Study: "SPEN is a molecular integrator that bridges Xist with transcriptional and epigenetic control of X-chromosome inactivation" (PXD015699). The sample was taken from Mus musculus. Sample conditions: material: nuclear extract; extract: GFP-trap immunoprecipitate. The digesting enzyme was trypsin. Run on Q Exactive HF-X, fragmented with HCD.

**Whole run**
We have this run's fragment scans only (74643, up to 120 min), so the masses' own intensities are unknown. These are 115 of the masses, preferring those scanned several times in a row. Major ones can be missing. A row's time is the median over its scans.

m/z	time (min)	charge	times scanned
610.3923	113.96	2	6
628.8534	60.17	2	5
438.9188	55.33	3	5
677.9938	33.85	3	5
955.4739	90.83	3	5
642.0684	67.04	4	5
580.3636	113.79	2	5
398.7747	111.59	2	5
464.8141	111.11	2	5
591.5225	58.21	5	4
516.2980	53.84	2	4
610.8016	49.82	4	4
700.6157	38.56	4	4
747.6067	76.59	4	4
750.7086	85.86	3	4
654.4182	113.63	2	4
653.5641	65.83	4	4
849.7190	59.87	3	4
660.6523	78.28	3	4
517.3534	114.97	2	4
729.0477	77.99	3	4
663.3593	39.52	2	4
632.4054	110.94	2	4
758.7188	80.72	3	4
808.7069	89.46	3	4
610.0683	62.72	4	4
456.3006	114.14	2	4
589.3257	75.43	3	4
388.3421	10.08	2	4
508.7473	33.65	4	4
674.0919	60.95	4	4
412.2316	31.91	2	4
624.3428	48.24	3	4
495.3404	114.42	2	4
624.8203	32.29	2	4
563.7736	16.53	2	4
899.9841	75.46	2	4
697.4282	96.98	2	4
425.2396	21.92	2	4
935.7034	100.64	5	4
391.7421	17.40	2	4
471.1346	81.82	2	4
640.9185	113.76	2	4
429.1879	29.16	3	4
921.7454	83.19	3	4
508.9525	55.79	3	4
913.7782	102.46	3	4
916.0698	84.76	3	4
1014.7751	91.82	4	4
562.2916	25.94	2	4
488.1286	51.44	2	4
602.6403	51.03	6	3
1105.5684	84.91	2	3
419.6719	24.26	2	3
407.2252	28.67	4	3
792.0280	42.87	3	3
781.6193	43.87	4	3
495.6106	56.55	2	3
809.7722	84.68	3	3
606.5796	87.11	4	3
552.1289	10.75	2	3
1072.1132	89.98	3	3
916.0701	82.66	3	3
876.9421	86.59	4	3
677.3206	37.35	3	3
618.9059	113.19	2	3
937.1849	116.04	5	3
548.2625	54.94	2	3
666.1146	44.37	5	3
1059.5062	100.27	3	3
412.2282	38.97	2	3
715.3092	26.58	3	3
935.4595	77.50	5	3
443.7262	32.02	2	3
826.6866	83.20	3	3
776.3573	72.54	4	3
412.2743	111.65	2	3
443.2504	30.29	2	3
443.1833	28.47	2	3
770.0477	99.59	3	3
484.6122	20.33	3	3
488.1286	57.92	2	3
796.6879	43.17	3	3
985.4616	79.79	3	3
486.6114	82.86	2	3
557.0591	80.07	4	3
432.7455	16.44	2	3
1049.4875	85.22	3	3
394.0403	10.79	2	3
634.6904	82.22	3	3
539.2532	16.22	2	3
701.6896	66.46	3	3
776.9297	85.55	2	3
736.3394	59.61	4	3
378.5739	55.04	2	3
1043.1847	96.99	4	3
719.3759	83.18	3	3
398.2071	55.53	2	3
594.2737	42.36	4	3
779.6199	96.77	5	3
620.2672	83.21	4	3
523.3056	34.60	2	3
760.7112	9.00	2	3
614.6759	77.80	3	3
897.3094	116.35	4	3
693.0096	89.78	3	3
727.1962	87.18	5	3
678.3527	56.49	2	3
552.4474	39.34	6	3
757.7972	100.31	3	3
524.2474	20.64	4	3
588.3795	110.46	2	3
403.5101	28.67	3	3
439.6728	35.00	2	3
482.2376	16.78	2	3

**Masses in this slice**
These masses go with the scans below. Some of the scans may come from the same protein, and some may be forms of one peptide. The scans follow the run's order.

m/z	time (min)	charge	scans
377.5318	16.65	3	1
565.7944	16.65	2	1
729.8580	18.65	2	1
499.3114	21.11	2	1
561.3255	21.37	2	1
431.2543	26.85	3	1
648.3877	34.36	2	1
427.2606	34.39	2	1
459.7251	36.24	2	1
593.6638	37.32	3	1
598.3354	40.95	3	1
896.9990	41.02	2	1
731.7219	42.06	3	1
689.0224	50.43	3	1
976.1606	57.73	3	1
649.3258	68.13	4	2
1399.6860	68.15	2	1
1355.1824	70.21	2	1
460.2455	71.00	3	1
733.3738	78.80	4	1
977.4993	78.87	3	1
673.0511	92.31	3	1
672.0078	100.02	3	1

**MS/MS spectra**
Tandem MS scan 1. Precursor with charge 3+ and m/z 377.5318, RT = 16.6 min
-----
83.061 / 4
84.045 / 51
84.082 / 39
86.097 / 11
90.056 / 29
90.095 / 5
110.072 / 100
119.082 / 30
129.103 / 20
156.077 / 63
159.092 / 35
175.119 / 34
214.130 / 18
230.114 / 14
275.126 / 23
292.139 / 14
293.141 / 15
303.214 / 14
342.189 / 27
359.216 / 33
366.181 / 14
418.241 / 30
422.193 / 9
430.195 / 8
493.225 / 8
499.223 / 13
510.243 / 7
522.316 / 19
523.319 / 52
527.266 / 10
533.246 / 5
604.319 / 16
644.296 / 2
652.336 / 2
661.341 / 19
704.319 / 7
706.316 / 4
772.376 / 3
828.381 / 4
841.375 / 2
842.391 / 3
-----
Peak assignments: 303.214 is y2 +RK | 418.241 is y3 +D | 604.319 is y4 +W | 661.341 is y5 +G | 214.130 is b2 +RG | 342.189 is b3 +Q | 527.266 is b5 +QG | 828.381 is b7 +WD | 129.103 is y1-H2O | 772.376 is y6-NH3 | 510.243 is b5-NH3 | 84.045 is Imm-Q-NH3 | 84.082 is Imm-K-NH3 | 159.092 is Imm-W
Leading candidate: RGQQGWDRK, almost certain

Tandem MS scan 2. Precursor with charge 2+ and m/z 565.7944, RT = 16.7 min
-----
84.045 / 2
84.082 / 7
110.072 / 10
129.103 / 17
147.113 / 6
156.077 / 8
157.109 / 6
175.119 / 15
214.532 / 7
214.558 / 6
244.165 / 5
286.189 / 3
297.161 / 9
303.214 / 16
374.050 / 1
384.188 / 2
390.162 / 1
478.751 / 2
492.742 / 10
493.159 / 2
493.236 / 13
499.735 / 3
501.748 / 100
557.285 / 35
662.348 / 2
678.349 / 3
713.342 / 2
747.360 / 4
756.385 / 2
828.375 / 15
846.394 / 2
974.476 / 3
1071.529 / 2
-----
Peak assignments: 147.113 is y1 +K | 303.214 is y2 +R | 974.476 is y8 | 713.342 is b6 | 828.375 is b7 +D | 492.742 is b8 2+ +R | 129.103 is y1-H2O | 286.189 is y2-NH3 | 557.285 is p-NH3 2+ | 84.045 is Imm-Q-NH3 | 84.082 is Imm-K-NH3
Leading candidate: RGQQGWDRK, almost certain

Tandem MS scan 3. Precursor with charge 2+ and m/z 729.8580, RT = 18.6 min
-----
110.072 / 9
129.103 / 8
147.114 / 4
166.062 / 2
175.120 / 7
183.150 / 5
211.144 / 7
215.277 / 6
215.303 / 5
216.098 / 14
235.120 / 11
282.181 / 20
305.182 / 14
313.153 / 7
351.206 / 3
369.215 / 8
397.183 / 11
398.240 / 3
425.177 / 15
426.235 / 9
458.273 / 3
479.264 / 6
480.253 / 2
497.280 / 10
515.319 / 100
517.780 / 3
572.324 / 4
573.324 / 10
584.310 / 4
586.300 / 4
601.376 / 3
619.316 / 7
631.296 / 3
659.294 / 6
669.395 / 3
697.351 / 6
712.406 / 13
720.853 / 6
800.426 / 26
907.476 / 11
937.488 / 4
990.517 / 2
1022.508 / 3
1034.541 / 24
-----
Peak assignments: 175.120 is y1 +R | 800.426 is y8 | 937.488 is y9 +H | 1034.541 is y10 +P | 517.780 is y10 2+ | 586.300 is y11 2+ +H | 425.177 is b4 | 659.294 is b6 +PH | 497.280 is y5-H2O | 397.183 is a4 | 631.296 is a6 | 720.853 is p-H2O 2+ | 110.072 is Imm-H
Leading candidate: ATDHPHPSTPATAR, highly likely

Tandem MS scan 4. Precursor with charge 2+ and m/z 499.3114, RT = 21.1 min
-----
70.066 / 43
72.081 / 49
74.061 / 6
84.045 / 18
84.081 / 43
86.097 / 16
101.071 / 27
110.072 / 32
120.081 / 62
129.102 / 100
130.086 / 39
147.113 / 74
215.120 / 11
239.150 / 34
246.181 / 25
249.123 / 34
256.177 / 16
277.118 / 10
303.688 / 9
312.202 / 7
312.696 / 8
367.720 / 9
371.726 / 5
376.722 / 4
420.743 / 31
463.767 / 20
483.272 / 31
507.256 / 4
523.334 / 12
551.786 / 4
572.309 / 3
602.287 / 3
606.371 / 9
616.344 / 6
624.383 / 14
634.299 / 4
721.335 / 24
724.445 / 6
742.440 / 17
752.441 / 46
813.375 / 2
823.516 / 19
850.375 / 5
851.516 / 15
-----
Peak assignments: 147.113 is y1 +K | 246.181 is y2 +V | 742.440 is y7 | 371.726 is y7 2+ | 256.177 is b2 +VR | 523.334 is b5 +PVA | 624.383 is b6 +T | 312.696 is b6 2+ | 752.441 is b7 +Q | 376.722 is b7 2+ | 851.516 is b8 +V | 129.102 is y1-H2O | 130.086 is y1-NH3 | 239.150 is b2-NH3 | 606.371 is b6-H2O | 303.688 is b6-H2O 2+ | 367.720 is b7-H2O 2+ | 724.445 is a7 | 823.516 is a8 | 70.066 is Imm-P | 72.081 is Imm-V | 74.061 is Imm-T | 84.045 is Imm-Q-NH3 | 84.081 is Imm-K-NH3 | 101.071 is Imm-Q
Leading candidate: VRPVATQVK, almost certain

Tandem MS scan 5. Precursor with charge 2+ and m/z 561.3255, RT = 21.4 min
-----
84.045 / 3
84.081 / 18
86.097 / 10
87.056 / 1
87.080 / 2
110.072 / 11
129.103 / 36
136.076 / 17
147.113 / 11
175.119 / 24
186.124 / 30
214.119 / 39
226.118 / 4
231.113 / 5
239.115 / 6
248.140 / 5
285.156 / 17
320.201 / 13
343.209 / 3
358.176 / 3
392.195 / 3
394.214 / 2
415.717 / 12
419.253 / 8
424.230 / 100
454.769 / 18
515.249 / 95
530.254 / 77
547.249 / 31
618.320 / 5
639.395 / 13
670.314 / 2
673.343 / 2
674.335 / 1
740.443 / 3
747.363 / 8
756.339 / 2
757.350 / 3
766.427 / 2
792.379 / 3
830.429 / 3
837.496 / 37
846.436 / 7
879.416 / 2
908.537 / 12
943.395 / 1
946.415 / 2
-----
Peak assignments: 175.119 is y1 +R | 343.209 is y3 +PA | 639.395 is y6 +PAK | 320.201 is y6 2+ | 740.443 is y7 +T | 837.496 is y8 +P | 419.253 is y8 2+ | 908.537 is y9 +A | 454.769 is y9 2+ | 214.119 is b2 +NV | 285.156 is b3 +A | 87.056 is a1 | 186.124 is a2 | 84.081 is Imm-K-NH3
Leading candidate: NVAPTPAKPAR, almost certain

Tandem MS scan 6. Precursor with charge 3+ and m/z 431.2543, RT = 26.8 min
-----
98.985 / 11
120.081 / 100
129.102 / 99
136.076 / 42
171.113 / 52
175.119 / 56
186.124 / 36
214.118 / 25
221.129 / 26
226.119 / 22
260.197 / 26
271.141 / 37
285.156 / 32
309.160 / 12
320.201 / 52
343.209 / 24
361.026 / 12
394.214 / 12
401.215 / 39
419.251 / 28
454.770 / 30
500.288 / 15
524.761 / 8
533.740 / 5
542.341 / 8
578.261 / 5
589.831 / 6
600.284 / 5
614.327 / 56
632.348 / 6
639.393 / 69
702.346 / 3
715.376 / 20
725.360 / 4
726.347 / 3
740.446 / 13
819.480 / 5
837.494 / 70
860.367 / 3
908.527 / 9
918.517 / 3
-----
Compared with scan 5, this peptide measures about 170.10 Da heavier. Shared peaks include that scan's y3, y6, y6 2+, y7, y8, y8 2+, y9 and y9 2+.
Peak assignments: 175.119 is y1 +R | 343.209 is y3 +PA | 542.341 is y5 +AK | 639.393 is y6 +P | 320.201 is y6 2+ | 740.446 is y7 +T | 837.494 is y8 +P | 419.251 is y8 2+ | 908.527 is y9 +A | 454.770 is y9 2+ | 589.831 is y12 2+ +GNV | 171.113 is b2 +LG | 285.156 is b3 +N | 819.480 is y8-H2O | 186.124 is internal-NV-CO | 214.118 is internal-NV | 271.141 is internal-GNV
Leading candidate: LGNVAPTPAKPAR, almost certain

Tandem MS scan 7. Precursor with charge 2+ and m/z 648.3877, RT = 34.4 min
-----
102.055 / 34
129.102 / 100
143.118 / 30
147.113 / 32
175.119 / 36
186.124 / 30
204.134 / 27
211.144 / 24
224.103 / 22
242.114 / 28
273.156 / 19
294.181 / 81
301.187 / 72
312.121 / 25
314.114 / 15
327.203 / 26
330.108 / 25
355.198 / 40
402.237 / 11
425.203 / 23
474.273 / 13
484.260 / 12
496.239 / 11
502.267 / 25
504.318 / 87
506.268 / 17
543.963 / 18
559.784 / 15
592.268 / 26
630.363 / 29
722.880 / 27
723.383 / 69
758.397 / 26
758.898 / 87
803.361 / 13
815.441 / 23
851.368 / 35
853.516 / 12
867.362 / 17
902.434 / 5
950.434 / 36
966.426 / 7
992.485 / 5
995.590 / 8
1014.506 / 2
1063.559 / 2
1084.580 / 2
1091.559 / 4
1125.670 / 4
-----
Peak assignments: 147.113 is y1 +K | 204.134 is y2 +G | 301.187 is y3 +P | 402.237 is y4 +T | 853.516 is y9 | 1125.670 is y12 +SGK | 995.590 is b11 | 129.102 is y1-H2O | 186.124 is y2-H2O | 143.118 is a2
Leading candidate: GISGKGPILATPGK, highly likely

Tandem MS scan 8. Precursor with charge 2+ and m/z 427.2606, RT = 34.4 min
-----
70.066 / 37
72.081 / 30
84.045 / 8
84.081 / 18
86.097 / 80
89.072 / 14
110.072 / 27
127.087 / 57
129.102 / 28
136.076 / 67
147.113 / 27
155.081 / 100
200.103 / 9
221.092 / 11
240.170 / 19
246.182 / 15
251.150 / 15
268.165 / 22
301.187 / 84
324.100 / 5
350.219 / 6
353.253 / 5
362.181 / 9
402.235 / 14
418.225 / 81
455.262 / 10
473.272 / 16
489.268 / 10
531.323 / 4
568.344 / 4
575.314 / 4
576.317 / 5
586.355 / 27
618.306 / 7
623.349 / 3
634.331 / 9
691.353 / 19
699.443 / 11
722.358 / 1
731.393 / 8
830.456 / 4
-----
Against scan 7, the neutral mass is about 442.25 Da lighter. The peaks in common include that scan's y1, y3 and y4.
Peak assignments: 147.113 is y1 +K | 301.187 is y3 +PG | 402.235 is y4 +T | 473.272 is y5 +A | 586.355 is y6 +L | 699.443 is y7 +I | 350.219 is y7 2+ | 155.081 is b2 +GP | 268.165 is b3 +I | 129.102 is y1-H2O | 455.262 is y5-H2O | 568.344 is y6-H2O | 127.087 is a2 | 240.170 is a3 | 70.066 is Imm-P | 84.081 is Imm-K-NH3 | 86.097 is Imm-L/I
Leading candidate: GPILATPGK, almost certain
Another precursor seems to contribute: AQIHVLEGGEVK (3+, m/z 427.24): 200.103 is b2 | 246.182 is y2 | 489.268 is y5 | 618.306 is y6 | 731.393 is y7 | 830.456 is y8

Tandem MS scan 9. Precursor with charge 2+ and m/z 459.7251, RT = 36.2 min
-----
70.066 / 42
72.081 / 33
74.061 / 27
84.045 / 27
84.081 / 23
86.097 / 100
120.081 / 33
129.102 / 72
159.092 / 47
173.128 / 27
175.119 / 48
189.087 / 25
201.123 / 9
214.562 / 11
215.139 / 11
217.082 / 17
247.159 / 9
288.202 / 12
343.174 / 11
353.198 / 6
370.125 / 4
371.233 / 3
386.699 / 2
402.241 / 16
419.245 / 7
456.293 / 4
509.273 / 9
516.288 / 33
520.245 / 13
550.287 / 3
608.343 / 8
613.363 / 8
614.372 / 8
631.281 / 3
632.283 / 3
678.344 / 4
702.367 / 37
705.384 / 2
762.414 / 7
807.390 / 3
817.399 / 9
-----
Peak assignments: 175.119 is y1 +R | 288.202 is y2 +I | 402.241 is y3 +N | 516.288 is y4 +N | 702.367 is y5 +W | 817.399 is y6 +D | 217.082 is b2 +TD | 343.174 is y5-NH3 2+ | 74.061 is a1 | 189.087 is a2 | 86.097 is Imm-L/I | 159.092 is Imm-W
Leading candidate: TDWNNIR, almost certain

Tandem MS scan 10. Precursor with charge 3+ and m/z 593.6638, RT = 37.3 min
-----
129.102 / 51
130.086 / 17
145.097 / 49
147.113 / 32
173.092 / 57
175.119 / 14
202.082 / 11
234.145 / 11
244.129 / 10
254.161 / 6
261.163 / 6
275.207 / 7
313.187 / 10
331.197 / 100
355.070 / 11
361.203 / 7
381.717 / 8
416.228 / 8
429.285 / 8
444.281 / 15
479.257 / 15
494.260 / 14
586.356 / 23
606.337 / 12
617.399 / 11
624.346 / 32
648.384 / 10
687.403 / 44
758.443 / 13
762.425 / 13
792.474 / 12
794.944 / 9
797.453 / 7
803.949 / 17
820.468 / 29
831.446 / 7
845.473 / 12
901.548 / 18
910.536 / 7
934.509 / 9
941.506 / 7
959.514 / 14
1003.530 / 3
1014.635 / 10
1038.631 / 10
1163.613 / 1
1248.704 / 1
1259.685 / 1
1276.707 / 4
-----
Peak assignments: 147.113 is y1 +K | 234.145 is y2 +S | 331.197 is y3 +P | 444.281 is y4 +L | 586.356 is y6 +AA | 687.403 is y7 +T | 758.443 is y8 +A | 845.473 is y9 +S | 959.514 is y10 +N | 803.949 is y16 2+ | 173.092 is b2 +AT | 624.346 is b6 | 361.203 is b7 2+ +P | 820.468 is b8 +V | 934.509 is b9 +N | 129.102 is y1-H2O | 130.086 is y1-NH3 | 313.187 is y3-H2O | 941.506 is y10-H2O | 794.944 is y16-H2O 2+ | 606.337 is b6-H2O | 1003.530 is b10-H2O | 145.097 is a2 | 792.474 is a8 | 202.082 is internal-NS | 244.129 is internal-ATA | 254.161 is internal-PR | 648.384 is internal-PRPTPV
Leading candidate: ATPRPTPVNSATAALPSK, almost certain

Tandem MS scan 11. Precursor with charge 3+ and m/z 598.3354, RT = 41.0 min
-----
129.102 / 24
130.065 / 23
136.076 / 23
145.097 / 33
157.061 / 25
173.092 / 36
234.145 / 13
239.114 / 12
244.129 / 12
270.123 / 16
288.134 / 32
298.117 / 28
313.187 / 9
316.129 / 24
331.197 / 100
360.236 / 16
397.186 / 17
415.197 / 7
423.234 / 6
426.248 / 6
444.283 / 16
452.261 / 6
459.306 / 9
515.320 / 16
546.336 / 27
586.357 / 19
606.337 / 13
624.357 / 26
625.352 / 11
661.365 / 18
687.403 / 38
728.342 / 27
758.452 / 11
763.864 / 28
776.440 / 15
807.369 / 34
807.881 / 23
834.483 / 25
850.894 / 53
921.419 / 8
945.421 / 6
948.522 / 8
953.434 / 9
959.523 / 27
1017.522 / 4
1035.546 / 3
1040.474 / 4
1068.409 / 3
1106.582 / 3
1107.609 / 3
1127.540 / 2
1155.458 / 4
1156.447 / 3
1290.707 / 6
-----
Peak assignments: none
Leading candidate: unidentified

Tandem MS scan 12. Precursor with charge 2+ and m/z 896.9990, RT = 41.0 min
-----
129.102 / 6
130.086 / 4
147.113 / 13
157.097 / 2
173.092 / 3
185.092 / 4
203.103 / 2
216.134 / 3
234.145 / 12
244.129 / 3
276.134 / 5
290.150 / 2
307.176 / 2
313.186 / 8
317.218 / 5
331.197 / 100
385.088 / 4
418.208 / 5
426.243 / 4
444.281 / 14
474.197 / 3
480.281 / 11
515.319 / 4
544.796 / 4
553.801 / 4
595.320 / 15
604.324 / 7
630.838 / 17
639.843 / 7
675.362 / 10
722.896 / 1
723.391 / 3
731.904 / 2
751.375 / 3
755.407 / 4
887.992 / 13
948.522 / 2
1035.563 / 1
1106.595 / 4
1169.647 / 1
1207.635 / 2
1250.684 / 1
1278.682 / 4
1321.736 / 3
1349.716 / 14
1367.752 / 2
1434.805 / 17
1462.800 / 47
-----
Peak assignments: none
Leading candidate: none found

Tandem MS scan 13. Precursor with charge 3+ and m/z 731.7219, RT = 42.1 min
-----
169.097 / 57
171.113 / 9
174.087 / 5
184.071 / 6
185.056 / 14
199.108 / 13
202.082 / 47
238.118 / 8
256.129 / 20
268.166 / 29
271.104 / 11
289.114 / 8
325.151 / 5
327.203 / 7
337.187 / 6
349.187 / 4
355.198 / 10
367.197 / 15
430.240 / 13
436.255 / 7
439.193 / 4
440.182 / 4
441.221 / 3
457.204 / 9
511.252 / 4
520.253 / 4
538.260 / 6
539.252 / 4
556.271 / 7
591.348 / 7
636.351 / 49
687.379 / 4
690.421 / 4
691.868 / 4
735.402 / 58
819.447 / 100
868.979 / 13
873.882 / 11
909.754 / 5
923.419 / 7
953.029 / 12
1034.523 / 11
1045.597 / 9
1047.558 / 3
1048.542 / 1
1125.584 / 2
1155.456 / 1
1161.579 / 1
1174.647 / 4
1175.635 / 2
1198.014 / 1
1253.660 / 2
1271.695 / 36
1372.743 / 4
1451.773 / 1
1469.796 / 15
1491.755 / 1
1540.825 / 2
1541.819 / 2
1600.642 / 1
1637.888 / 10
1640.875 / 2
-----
Peak assignments: 591.348 is y5 | 690.421 is y6 +V | 1045.597 is y10 | 1174.647 is y11 +E | 1271.695 is y12 +P | 636.351 is y12 2+ | 1372.743 is y13 +T | 1469.796 is y14 +P | 735.402 is y14 2+ | 1540.825 is y15 +A | 1637.888 is y16 +P | 819.447 is y16 2+ | 868.979 is y17 2+ +V | 953.029 is y19 2+ +PA | 202.082 is b2 +NS | 289.114 is b3 +S | 457.204 is b5 +PA | 556.271 is b6 +V | 436.255 is y8-H2O 2+ | 1451.773 is y14-H2O | 184.071 is b2-H2O | 185.056 is b2-NH3 | 271.104 is b3-H2O | 439.193 is b5-H2O | 440.182 is b5-NH3 | 538.260 is b6-H2O | 539.252 is b6-NH3 | 174.087 is a2 | 169.097 is internal-PA | 171.113 is internal-AV | 199.108 is internal-PT | 238.118 is internal-SPA-H2O | 256.129 is internal-SPA | 268.166 is internal-PAV | 355.198 is internal-SPAV | 367.197 is internal-PAPT | 511.252 is internal-PEGVQ | 1541.819 is y15 isotope
Leading candidate: NSSPAVPAPTPEGVQAVNTTKK, almost certain

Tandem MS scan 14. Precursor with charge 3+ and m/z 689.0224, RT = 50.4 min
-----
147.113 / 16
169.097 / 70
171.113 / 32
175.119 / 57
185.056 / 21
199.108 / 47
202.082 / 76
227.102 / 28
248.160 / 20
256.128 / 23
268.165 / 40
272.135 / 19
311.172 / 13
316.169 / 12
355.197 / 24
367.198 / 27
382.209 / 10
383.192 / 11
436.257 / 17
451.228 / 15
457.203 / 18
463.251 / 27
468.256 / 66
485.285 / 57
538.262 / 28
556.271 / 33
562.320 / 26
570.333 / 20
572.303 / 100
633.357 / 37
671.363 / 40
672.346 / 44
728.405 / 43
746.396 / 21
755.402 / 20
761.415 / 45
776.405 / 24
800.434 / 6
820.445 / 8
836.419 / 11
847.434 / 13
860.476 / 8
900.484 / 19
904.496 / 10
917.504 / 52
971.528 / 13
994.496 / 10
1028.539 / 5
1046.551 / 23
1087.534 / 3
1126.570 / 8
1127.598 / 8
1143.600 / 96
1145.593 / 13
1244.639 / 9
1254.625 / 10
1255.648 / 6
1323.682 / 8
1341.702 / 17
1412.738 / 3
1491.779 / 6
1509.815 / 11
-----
Against scan 13, the neutral mass is about 128.10 Da lighter. Recurring here: scan 13's b2, b5 and b6. Moved by the same mass: scan 13's y5 to 463.251 (y4 here), y6 to 562.320 (y5 here), y10 to 917.504 (y9 here), y11 to 1046.551 (y10 here), y12 to 1143.600 (y11 here).
Peak assignments: 147.113 is y1 +K | 248.160 is y2 +T | 463.251 is y4 +NT | 562.320 is y5 +V | 633.357 is y6 +A | 761.415 is y7 +Q | 860.476 is y8 +V | 917.504 is y9 +G | 1046.551 is y10 +E | 1143.600 is y11 +P | 572.303 is y11 2+ | 1244.639 is y12 +T | 1341.702 is y13 +P | 1412.738 is y14 +A | 755.402 is y15 2+ +P | 202.082 is b2 +NS | 457.203 is b5 +SPA | 556.271 is b6 +V | 900.484 is y9-NH3 | 1028.539 is y10-H2O | 1126.570 is y11-NH3 | 1323.682 is y13-H2O | 1491.779 is y15-H2O | 746.396 is y15-H2O 2+ | 185.056 is b2-NH3 | 538.262 is b6-H2O | 169.097 is internal-PA | 171.113 is internal-AV | 199.108 is internal-PT | 227.102 is internal-PE | 256.128 is internal-SPA | 268.165 is internal-PAV | 355.197 is internal-SPAV | 367.198 is internal-PAPT | 383.192 is internal-PEGV | 436.257 is internal-PAVPA
Leading candidate: NSSPAVPAPTPEGVQAVNTTK, almost certain

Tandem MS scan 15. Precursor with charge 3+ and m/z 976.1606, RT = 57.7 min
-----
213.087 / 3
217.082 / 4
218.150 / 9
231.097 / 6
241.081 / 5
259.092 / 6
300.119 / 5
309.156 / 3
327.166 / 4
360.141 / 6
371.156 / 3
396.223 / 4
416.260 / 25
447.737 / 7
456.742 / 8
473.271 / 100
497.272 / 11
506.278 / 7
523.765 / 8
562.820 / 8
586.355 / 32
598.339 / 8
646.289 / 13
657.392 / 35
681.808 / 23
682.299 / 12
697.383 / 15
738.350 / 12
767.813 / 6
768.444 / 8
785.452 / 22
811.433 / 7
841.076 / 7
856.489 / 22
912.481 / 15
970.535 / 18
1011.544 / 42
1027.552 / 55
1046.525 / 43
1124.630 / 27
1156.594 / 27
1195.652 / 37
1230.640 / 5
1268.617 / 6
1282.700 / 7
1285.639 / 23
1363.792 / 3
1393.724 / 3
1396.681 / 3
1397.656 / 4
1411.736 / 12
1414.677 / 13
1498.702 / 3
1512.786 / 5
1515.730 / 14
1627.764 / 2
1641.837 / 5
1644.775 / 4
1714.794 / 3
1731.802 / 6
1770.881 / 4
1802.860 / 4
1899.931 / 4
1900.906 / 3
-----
Peak assignments: 218.150 is y2 +AK | 473.271 is y5 +GPT | 586.355 is y6 +L | 657.392 is y7 +A | 785.452 is y8 +Q | 856.489 is y9 +A | 970.535 is y10 +N | 1027.552 is y11 +G | 1156.594 is y12 +E | 1285.639 is y13 +E | 1414.677 is y14 +E | 1515.730 is y15 +T | 1644.775 is y16 +E | 1731.802 is y17 +S | 697.383 is b7 | 811.433 is b8 +N | 912.481 is b9 +T | 456.742 is b9 2+ | 1011.544 is b10 +V | 506.278 is b10 2+ | 1124.630 is b11 +L | 562.820 is b11 2+ | 598.339 is b12 2+ +A | 1282.700 is b13 +S | 1411.736 is b14 +E | 1512.786 is b15 +T | 1641.837 is b16 +E | 1770.881 is b17 +E | 1899.931 is b18 +E | 1268.617 is y13-NH3 | 1396.681 is y14-H2O | 1397.656 is y14-NH3 | 1498.702 is y15-NH3 | 447.737 is b9-H2O 2+ | 497.272 is b10-H2O 2+ | 1393.724 is b14-H2O | 213.087 is internal-ET-H2O | 217.082 is internal-SE | 231.097 is internal-ET | 241.081 is internal-EE-H2O | 259.092 is internal-EE | 327.166 is internal-GPTA | 360.141 is internal-ETE | 396.223 is internal-PLAN
Leading candidate: KSAEPLANTVLASETEEEGNAQALGPTAK, almost certain

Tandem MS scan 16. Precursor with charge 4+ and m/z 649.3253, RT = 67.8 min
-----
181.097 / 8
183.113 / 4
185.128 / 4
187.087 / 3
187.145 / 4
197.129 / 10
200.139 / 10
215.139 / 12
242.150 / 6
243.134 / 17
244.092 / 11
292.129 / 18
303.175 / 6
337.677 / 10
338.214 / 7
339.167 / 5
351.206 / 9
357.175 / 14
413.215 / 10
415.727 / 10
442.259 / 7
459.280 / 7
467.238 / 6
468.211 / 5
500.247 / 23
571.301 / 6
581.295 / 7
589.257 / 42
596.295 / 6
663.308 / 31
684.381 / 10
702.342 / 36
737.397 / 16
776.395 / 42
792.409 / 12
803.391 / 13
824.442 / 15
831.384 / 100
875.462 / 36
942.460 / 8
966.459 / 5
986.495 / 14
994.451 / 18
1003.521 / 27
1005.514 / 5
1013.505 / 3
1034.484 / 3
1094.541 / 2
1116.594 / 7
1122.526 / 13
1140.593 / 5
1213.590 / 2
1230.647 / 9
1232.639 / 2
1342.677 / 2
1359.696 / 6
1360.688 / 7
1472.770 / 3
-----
Peak assignments: 413.215 is y3 +HEK | 500.247 is y4 +S | 663.308 is y5 +Y | 776.395 is y6 +L | 875.462 is y7 +V | 1003.521 is y8 +Q | 1230.647 is y10 +NI | 1359.696 is y11 +E | 1472.770 is y12 +L | 589.257 is b5 | 702.342 is b6 +L | 831.384 is b7 +E | 994.451 is b8 +Y | 986.495 is y8-NH3 | 792.409 is y13-NH3 2+ | 803.391 is a7 | 966.459 is a8 | 215.139 is internal-LE-CO | 242.150 is internal-QL | 243.134 is internal-LE | 244.092 is internal-EN | 292.129 is internal-YQ | 339.167 is internal-LEN-H2O | 357.175 is internal-LEN | 1360.688 is y11 isotope
Leading candidate: TERSDLEYQLENIQVLYSHEK, almost certain

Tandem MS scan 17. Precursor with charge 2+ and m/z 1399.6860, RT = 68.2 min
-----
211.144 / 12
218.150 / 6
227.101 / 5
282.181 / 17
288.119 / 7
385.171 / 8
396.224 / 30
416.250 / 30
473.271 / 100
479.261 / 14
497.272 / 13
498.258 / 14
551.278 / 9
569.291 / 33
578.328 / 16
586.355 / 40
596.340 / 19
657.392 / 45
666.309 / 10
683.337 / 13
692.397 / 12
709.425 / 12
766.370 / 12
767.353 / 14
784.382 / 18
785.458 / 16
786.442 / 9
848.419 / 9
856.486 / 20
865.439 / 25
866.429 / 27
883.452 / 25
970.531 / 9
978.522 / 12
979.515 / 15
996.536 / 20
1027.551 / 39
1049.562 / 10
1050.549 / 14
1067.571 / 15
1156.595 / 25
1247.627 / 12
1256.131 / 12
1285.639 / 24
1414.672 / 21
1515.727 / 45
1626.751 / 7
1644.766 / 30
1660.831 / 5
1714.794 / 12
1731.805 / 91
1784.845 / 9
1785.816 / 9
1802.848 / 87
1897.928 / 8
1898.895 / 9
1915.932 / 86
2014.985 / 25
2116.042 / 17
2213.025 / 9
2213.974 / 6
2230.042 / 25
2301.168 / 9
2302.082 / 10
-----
Relative to scan 15, the neutral mass is about 128.10 Da lighter. Shared peaks include scan 15's y10, y11, y12, y13, y14, y15, y16 and y17. Shifted by that mass: that scan's b7 to 569.291 (b6 here), b8 to 683.337 (b7 here), b9 to 784.382 (b8 here), b10 to 883.452 (b9 here), b11 to 996.536 (b10 here).
Peak assignments: 218.150 is y2 +AK | 416.250 is y4 +PT | 473.271 is y5 +G | 586.355 is y6 +L | 657.392 is y7 +A | 785.458 is y8 +Q | 856.486 is y9 +A | 970.531 is y10 +N | 1027.551 is y11 +G | 1156.595 is y12 +E | 1285.639 is y13 +E | 1414.672 is y14 +E | 1515.727 is y15 +T | 1644.766 is y16 +E | 1731.805 is y17 +S | 1802.848 is y18 +A | 1915.932 is y19 +L | 2014.985 is y20 +V | 2116.042 is y21 +T | 1256.131 is y25 2+ | 288.119 is b3 +SAE | 385.171 is b4 +P | 498.258 is b5 +L | 569.291 is b6 +A | 683.337 is b7 +N | 784.382 is b8 +T | 883.452 is b9 +V | 996.536 is b10 +L | 1067.571 is b11 +A | 2213.025 is b22 | 1626.751 is y16-H2O | 1785.816 is y18-NH3 | 1897.928 is y19-H2O | 1898.895 is y19-NH3 | 1247.627 is y25-NH3 2+ | 551.278 is b6-H2O | 666.309 is b7-NH3 | 766.370 is b8-H2O | 767.353 is b8-NH3 | 865.439 is b9-H2O | 866.429 is b9-NH3 | 978.522 is b10-H2O | 979.515 is b10-NH3 | 1049.562 is b11-H2O | 1050.549 is b11-NH3 | 211.144 is internal-PL | 227.101 is internal-EP | 282.181 is internal-PLA | 396.224 is internal-PLAN | 497.272 is internal-PLANT | 596.340 is internal-PLANTV
Leading candidate: SAEPLANTVLASETEEEGNAQALGPTAK, almost certain

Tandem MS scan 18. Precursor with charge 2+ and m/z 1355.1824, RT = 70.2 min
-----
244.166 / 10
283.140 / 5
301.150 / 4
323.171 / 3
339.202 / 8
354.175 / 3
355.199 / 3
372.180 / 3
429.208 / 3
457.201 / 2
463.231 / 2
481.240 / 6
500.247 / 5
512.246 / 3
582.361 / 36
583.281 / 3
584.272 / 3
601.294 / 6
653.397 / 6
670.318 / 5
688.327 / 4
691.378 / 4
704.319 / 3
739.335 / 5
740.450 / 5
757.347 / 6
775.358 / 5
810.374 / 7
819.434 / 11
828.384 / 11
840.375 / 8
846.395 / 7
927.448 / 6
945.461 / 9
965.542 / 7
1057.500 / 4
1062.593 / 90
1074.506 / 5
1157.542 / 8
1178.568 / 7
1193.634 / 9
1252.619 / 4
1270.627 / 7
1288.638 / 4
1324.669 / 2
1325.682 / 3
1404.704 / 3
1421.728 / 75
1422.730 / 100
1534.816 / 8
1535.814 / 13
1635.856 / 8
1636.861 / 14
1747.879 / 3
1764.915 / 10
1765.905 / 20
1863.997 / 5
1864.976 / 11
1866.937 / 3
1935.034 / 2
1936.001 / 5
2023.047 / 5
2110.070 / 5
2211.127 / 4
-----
Peak assignments: 244.166 is y2 +PK | 582.361 is y5 +PIQ | 653.397 is y6 +A | 965.542 is y9 +PQS | 1062.593 is y10 +P | 1193.634 is y11 +M | 1324.669 is y12 +M | 1421.728 is y13 +P | 1534.816 is y14 +L | 1635.856 is y15 +T | 1764.915 is y16 +E | 301.150 is b4 | 500.247 is b6 +AQ | 601.294 is b7 +T | 688.327 is b8 +S | 775.358 is b9 +S | 846.395 is b10 +A | 945.461 is b11 +V | 1074.506 is b12 +E | 1288.638 is b14 +TL | 355.199 is y3-NH3 | 1404.704 is y13-NH3 | 1747.879 is y16-NH3 | 283.140 is b4-H2O | 354.175 is b5-H2O | 583.281 is b7-H2O | 584.272 is b7-NH3 | 670.318 is b8-H2O | 757.347 is b9-H2O | 828.384 is b10-H2O | 927.448 is b11-H2O | 1157.542 is b13-H2O | 1270.627 is b14-H2O | 323.171 is internal-PPQ | 339.202 is internal-PIQ | 481.240 is internal-PPQSA | 1325.682 is y12 isotope | 1422.730 is y13 isotope | 1535.814 is y14 isotope | 1636.861 is y15 isotope | 1765.905 is y16 isotope
Leading candidate: AAASAQTSSAVETLPMMPPQSAPIQPK, almost certain

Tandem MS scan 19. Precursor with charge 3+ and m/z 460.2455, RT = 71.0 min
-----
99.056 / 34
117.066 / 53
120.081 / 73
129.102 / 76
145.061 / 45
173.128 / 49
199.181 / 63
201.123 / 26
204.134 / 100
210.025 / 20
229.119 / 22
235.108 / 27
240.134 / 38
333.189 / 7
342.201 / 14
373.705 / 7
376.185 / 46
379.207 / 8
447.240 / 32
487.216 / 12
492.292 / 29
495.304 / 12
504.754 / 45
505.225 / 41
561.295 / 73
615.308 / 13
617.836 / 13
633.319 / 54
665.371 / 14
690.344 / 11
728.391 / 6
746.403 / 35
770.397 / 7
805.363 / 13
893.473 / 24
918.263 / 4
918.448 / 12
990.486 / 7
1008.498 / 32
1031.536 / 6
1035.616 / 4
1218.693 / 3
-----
Peak assignments: 204.134 is y2 +GK | 376.185 is y4 +GD | 505.225 is y5 +E | 373.705 is y7 2+ +LK | 893.473 is y8 +F | 447.240 is y8 2+ | 1008.498 is y9 +D | 504.754 is y9 2+ | 561.295 is y10 2+ +L | 617.836 is y11 2+ +L | 145.061 is b2 +GS | 633.319 is b6 | 746.403 is b7 +L | 129.102 is y1-H2O | 487.216 is y5-H2O | 990.486 is y9-H2O | 240.134 is b3-H2O | 615.308 is b6-H2O | 728.391 is b7-H2O | 117.066 is a2 | 173.128 is internal-SL-CO | 201.123 is internal-SL | 229.119 is internal-LD | 342.201 is internal-LLD | 120.081 is Imm-F
Leading candidate: GSLLDFLKEGDGK, almost certain

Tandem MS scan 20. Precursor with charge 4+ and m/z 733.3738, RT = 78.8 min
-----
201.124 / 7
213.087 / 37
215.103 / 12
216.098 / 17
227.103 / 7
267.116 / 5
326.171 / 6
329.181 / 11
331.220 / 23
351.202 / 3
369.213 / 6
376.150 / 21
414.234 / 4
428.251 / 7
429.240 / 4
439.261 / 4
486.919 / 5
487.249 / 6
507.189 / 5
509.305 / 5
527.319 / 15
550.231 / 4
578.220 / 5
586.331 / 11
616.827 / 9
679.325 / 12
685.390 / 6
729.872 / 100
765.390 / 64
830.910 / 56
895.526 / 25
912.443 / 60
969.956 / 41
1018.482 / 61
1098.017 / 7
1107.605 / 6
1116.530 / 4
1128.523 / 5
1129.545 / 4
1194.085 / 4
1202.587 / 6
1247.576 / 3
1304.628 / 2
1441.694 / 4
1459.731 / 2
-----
Peak assignments: 331.220 is y2 +RR | 616.827 is y10 2+ | 729.872 is y12 2+ +PE | 486.919 is y12 3+ | 765.390 is y13 2+ +A | 830.910 is y14 2+ +M | 912.443 is y15 2+ +Y | 969.956 is y16 2+ +D | 1018.482 is y17 2+ +P | 679.325 is y17 3+ | 1202.587 is y21 2+ | 215.103 is b2 +VD | 414.234 is b4 +AK | 527.319 is b5 +L | 895.526 is b9 | 1107.605 is b11 +PD | 509.305 is b5-H2O | 439.261 is b9-H2O 2+ | 201.124 is internal-TV | 213.087 is internal-PD | 227.103 is internal-PE | 326.171 is internal-PEV | 369.213 is internal-PIGT | 376.150 is internal-PDY | 428.251 is internal-DAKL | 507.189 is internal-PDYM | 487.249 is y12 3+ isotope
Leading candidate: VDAKLPIGTPDYMAPEVLTVMNEDRR, highly likely

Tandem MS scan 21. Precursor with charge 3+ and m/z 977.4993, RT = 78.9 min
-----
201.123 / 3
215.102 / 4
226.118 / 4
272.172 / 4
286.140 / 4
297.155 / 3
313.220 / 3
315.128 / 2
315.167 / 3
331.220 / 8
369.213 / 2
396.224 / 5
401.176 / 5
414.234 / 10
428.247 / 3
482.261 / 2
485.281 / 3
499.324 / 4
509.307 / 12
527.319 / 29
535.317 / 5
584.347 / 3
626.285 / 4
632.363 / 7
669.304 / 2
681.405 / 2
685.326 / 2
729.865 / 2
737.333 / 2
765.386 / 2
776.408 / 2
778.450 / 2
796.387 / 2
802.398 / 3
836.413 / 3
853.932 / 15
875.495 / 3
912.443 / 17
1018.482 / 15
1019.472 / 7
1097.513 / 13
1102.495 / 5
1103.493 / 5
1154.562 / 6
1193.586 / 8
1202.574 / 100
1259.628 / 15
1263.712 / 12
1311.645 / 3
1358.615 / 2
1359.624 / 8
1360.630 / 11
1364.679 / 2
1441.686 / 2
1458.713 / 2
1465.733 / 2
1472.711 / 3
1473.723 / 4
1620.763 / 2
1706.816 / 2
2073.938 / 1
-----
Same neutral mass as scan 20, at another charge and at about the same time. The peaks in common include scan 20's b4, b5, y2, y12 2+, y13 2+, y15 2+, y17 2+ and y21 2+.
Peak assignments: 331.220 is y2 +RR | 729.865 is y12 2+ | 765.386 is y13 2+ +A | 912.443 is y15 2+ +YM | 1018.482 is y17 2+ +PD | 1097.513 is y19 2+ +GT | 1202.574 is y21 2+ +PI | 215.102 is b2 +VD | 286.140 is b3 +A | 414.234 is b4 +K | 527.319 is b5 +L | 1193.586 is y21-H2O 2+ | 396.224 is b4-H2O | 509.307 is b5-H2O | 499.324 is a5 | 1465.733 is p 2+ | 201.123 is internal-TV | 315.167 is internal-DAK | 369.213 is internal-PIGT | 401.176 is internal-EDR | 428.247 is internal-DAKL
Leading candidate: VDAKLPIGTPDYMAPEVLTVMNEDRR, highly likely

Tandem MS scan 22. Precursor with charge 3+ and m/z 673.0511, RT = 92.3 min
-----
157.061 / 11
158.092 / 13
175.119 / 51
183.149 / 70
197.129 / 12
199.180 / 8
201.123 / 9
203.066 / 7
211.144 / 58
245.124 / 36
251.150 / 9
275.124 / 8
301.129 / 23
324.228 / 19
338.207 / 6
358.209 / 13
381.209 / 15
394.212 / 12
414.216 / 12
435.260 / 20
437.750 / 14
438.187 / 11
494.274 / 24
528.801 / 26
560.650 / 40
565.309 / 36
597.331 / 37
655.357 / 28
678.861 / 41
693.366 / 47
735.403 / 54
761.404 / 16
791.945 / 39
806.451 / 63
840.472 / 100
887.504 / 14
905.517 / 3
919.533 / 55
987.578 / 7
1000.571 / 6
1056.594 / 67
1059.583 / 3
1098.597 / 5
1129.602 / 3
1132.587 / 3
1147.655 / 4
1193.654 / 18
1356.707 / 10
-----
Peak assignments: 175.119 is y1 +R | 494.274 is y4 +GYV | 565.309 is y5 +A | 693.366 is y6 +Q | 806.451 is y7 +L | 919.533 is y8 +L | 1056.594 is y9 +H | 528.801 is y9 2+ | 1193.654 is y10 +H | 597.331 is y10 2+ | 1356.707 is y11 +Y | 678.861 is y11 2+ | 735.403 is y12 2+ +I | 791.945 is y13 2+ +L | 840.472 is y14 2+ +P | 560.650 is y14 3+ | 338.207 is b3 +(-18.01)-ELL | 435.260 is b4 +P | 158.092 is y1-NH3 | 197.129 is a2 | 183.149 is internal-LP-CO | 211.144 is internal-LP | 251.150 is internal-HL | 275.124 is internal-HH | 301.129 is internal-YH | 324.228 is internal-LLP | 414.216 is internal-IYH | 438.187 is internal-YHH | 761.404 is internal-PLIYHH
Leading candidate: (-18.01)-ELLPLIYHHLLQAGYVR, more likely than not

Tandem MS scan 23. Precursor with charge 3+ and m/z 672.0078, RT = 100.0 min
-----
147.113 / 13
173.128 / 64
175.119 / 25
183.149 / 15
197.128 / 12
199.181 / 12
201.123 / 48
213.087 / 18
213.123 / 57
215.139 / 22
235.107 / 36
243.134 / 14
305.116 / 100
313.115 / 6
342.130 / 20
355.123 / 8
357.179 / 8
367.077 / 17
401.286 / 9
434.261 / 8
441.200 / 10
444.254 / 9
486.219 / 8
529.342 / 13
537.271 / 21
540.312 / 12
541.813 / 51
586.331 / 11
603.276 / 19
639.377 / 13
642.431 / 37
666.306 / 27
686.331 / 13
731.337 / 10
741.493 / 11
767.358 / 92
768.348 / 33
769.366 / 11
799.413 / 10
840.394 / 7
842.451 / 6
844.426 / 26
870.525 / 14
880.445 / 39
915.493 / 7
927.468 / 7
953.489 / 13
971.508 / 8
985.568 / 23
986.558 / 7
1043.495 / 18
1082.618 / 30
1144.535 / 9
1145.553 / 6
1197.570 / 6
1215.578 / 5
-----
Peak assignments: 147.113 is y1 +K | 434.261 is y4 +SSL | 537.271 is y5 +C | 666.306 is y6 +E | 767.358 is y7 +T | 880.445 is y8 +I | 1043.495 is y9 +Y | 1144.535 is y10 +T | 1215.578 is y11 +A | 201.123 is b2 +SL | 686.331 is b6 | 799.413 is b7 +L | 971.508 is b9 +AT | 1197.570 is y11-H2O | 953.489 is b9-H2O | 173.128 is a2 | 357.179 is internal-QDL | 486.219 is internal-LEQD
Leading candidate: SLLEQDLATYITECSSLK, almost certain
Another precursor seems to contribute: DFPDEVLQLIR (2+, m/z 672.86): 175.119 is y1 | 401.286 is y3 | 529.342 is y4 | 642.431 is y5 | 741.493 is y6 | 985.568 is y8 | 1082.618 is y9

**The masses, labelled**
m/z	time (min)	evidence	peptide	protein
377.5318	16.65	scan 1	RGQQGWDRK	Cit
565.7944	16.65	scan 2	RGQQGWDRK	Cit
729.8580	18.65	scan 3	ATDHPHPSTPATAR	Cit
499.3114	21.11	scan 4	VRPVATQVK	Tcof1
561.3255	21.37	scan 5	NVAPTPAKPAR	Tcof1
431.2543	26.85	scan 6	LGNVAPTPAKPAR	Tcof1
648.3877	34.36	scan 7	GISGKGPILATPGK	Tcof1
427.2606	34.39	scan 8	GPILATPGK	Tcof1
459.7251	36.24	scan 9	TDWNNIR	Cit
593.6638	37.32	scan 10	ATPRPTPVNSATAALPSK	Tcof1
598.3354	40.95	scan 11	unknown	-
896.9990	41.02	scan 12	unknown	-
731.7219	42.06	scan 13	NSSPAVPAPTPEGVQAVNTTKK	Tcof1
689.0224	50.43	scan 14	NSSPAVPAPTPEGVQAVNTTK	Tcof1
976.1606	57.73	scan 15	KSAEPLANTVLASETEEEGNAQALGPTAK	Tcof1
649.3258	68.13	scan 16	TERSDLEYQLENIQVLYSHEK	Cit
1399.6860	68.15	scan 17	SAEPLANTVLASETEEEGNAQALGPTAK	Tcof1
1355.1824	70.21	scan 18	AAASAQTSSAVETLPMMPPQSAPIQPK	Tcof1
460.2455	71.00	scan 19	GSLLDFLKEGDGK	Yes1
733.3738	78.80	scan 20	VDAKLPIGTPDYMAPEVLTVMNEDRR	Cit
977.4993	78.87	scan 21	VDAKLPIGTPDYMAPEVLTVMNEDRR	Cit
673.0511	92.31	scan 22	(-18.01)-ELLPLIYHHLLQAGYVR (uncertain)	Tcof1, if the peptide is right
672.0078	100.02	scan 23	SLLEQDLATYITECSSLK	Cit

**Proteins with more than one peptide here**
- Scans 1, 2, 3, 9, 16, 20, 21 and 23: 6 peptides of Citron Rho-interacting kinase (Cit, P49025). These scans cover residues 251-276, 362-368, 500-517, 1230-1250, 1324-1337 and 1484-1492 of its 2055 residues.
- Scans 4, 5, 6, 7, 8, 10, 13, 14, 15, 17 and 18: 11 peptides of Treacle protein (Tcof1, O08784). These scans cover residues 103-120, 157-185, 242-254, 314-327, 513-521, 851-872 and 937-963 of its 1320 residues. Scan 22 may belong here too.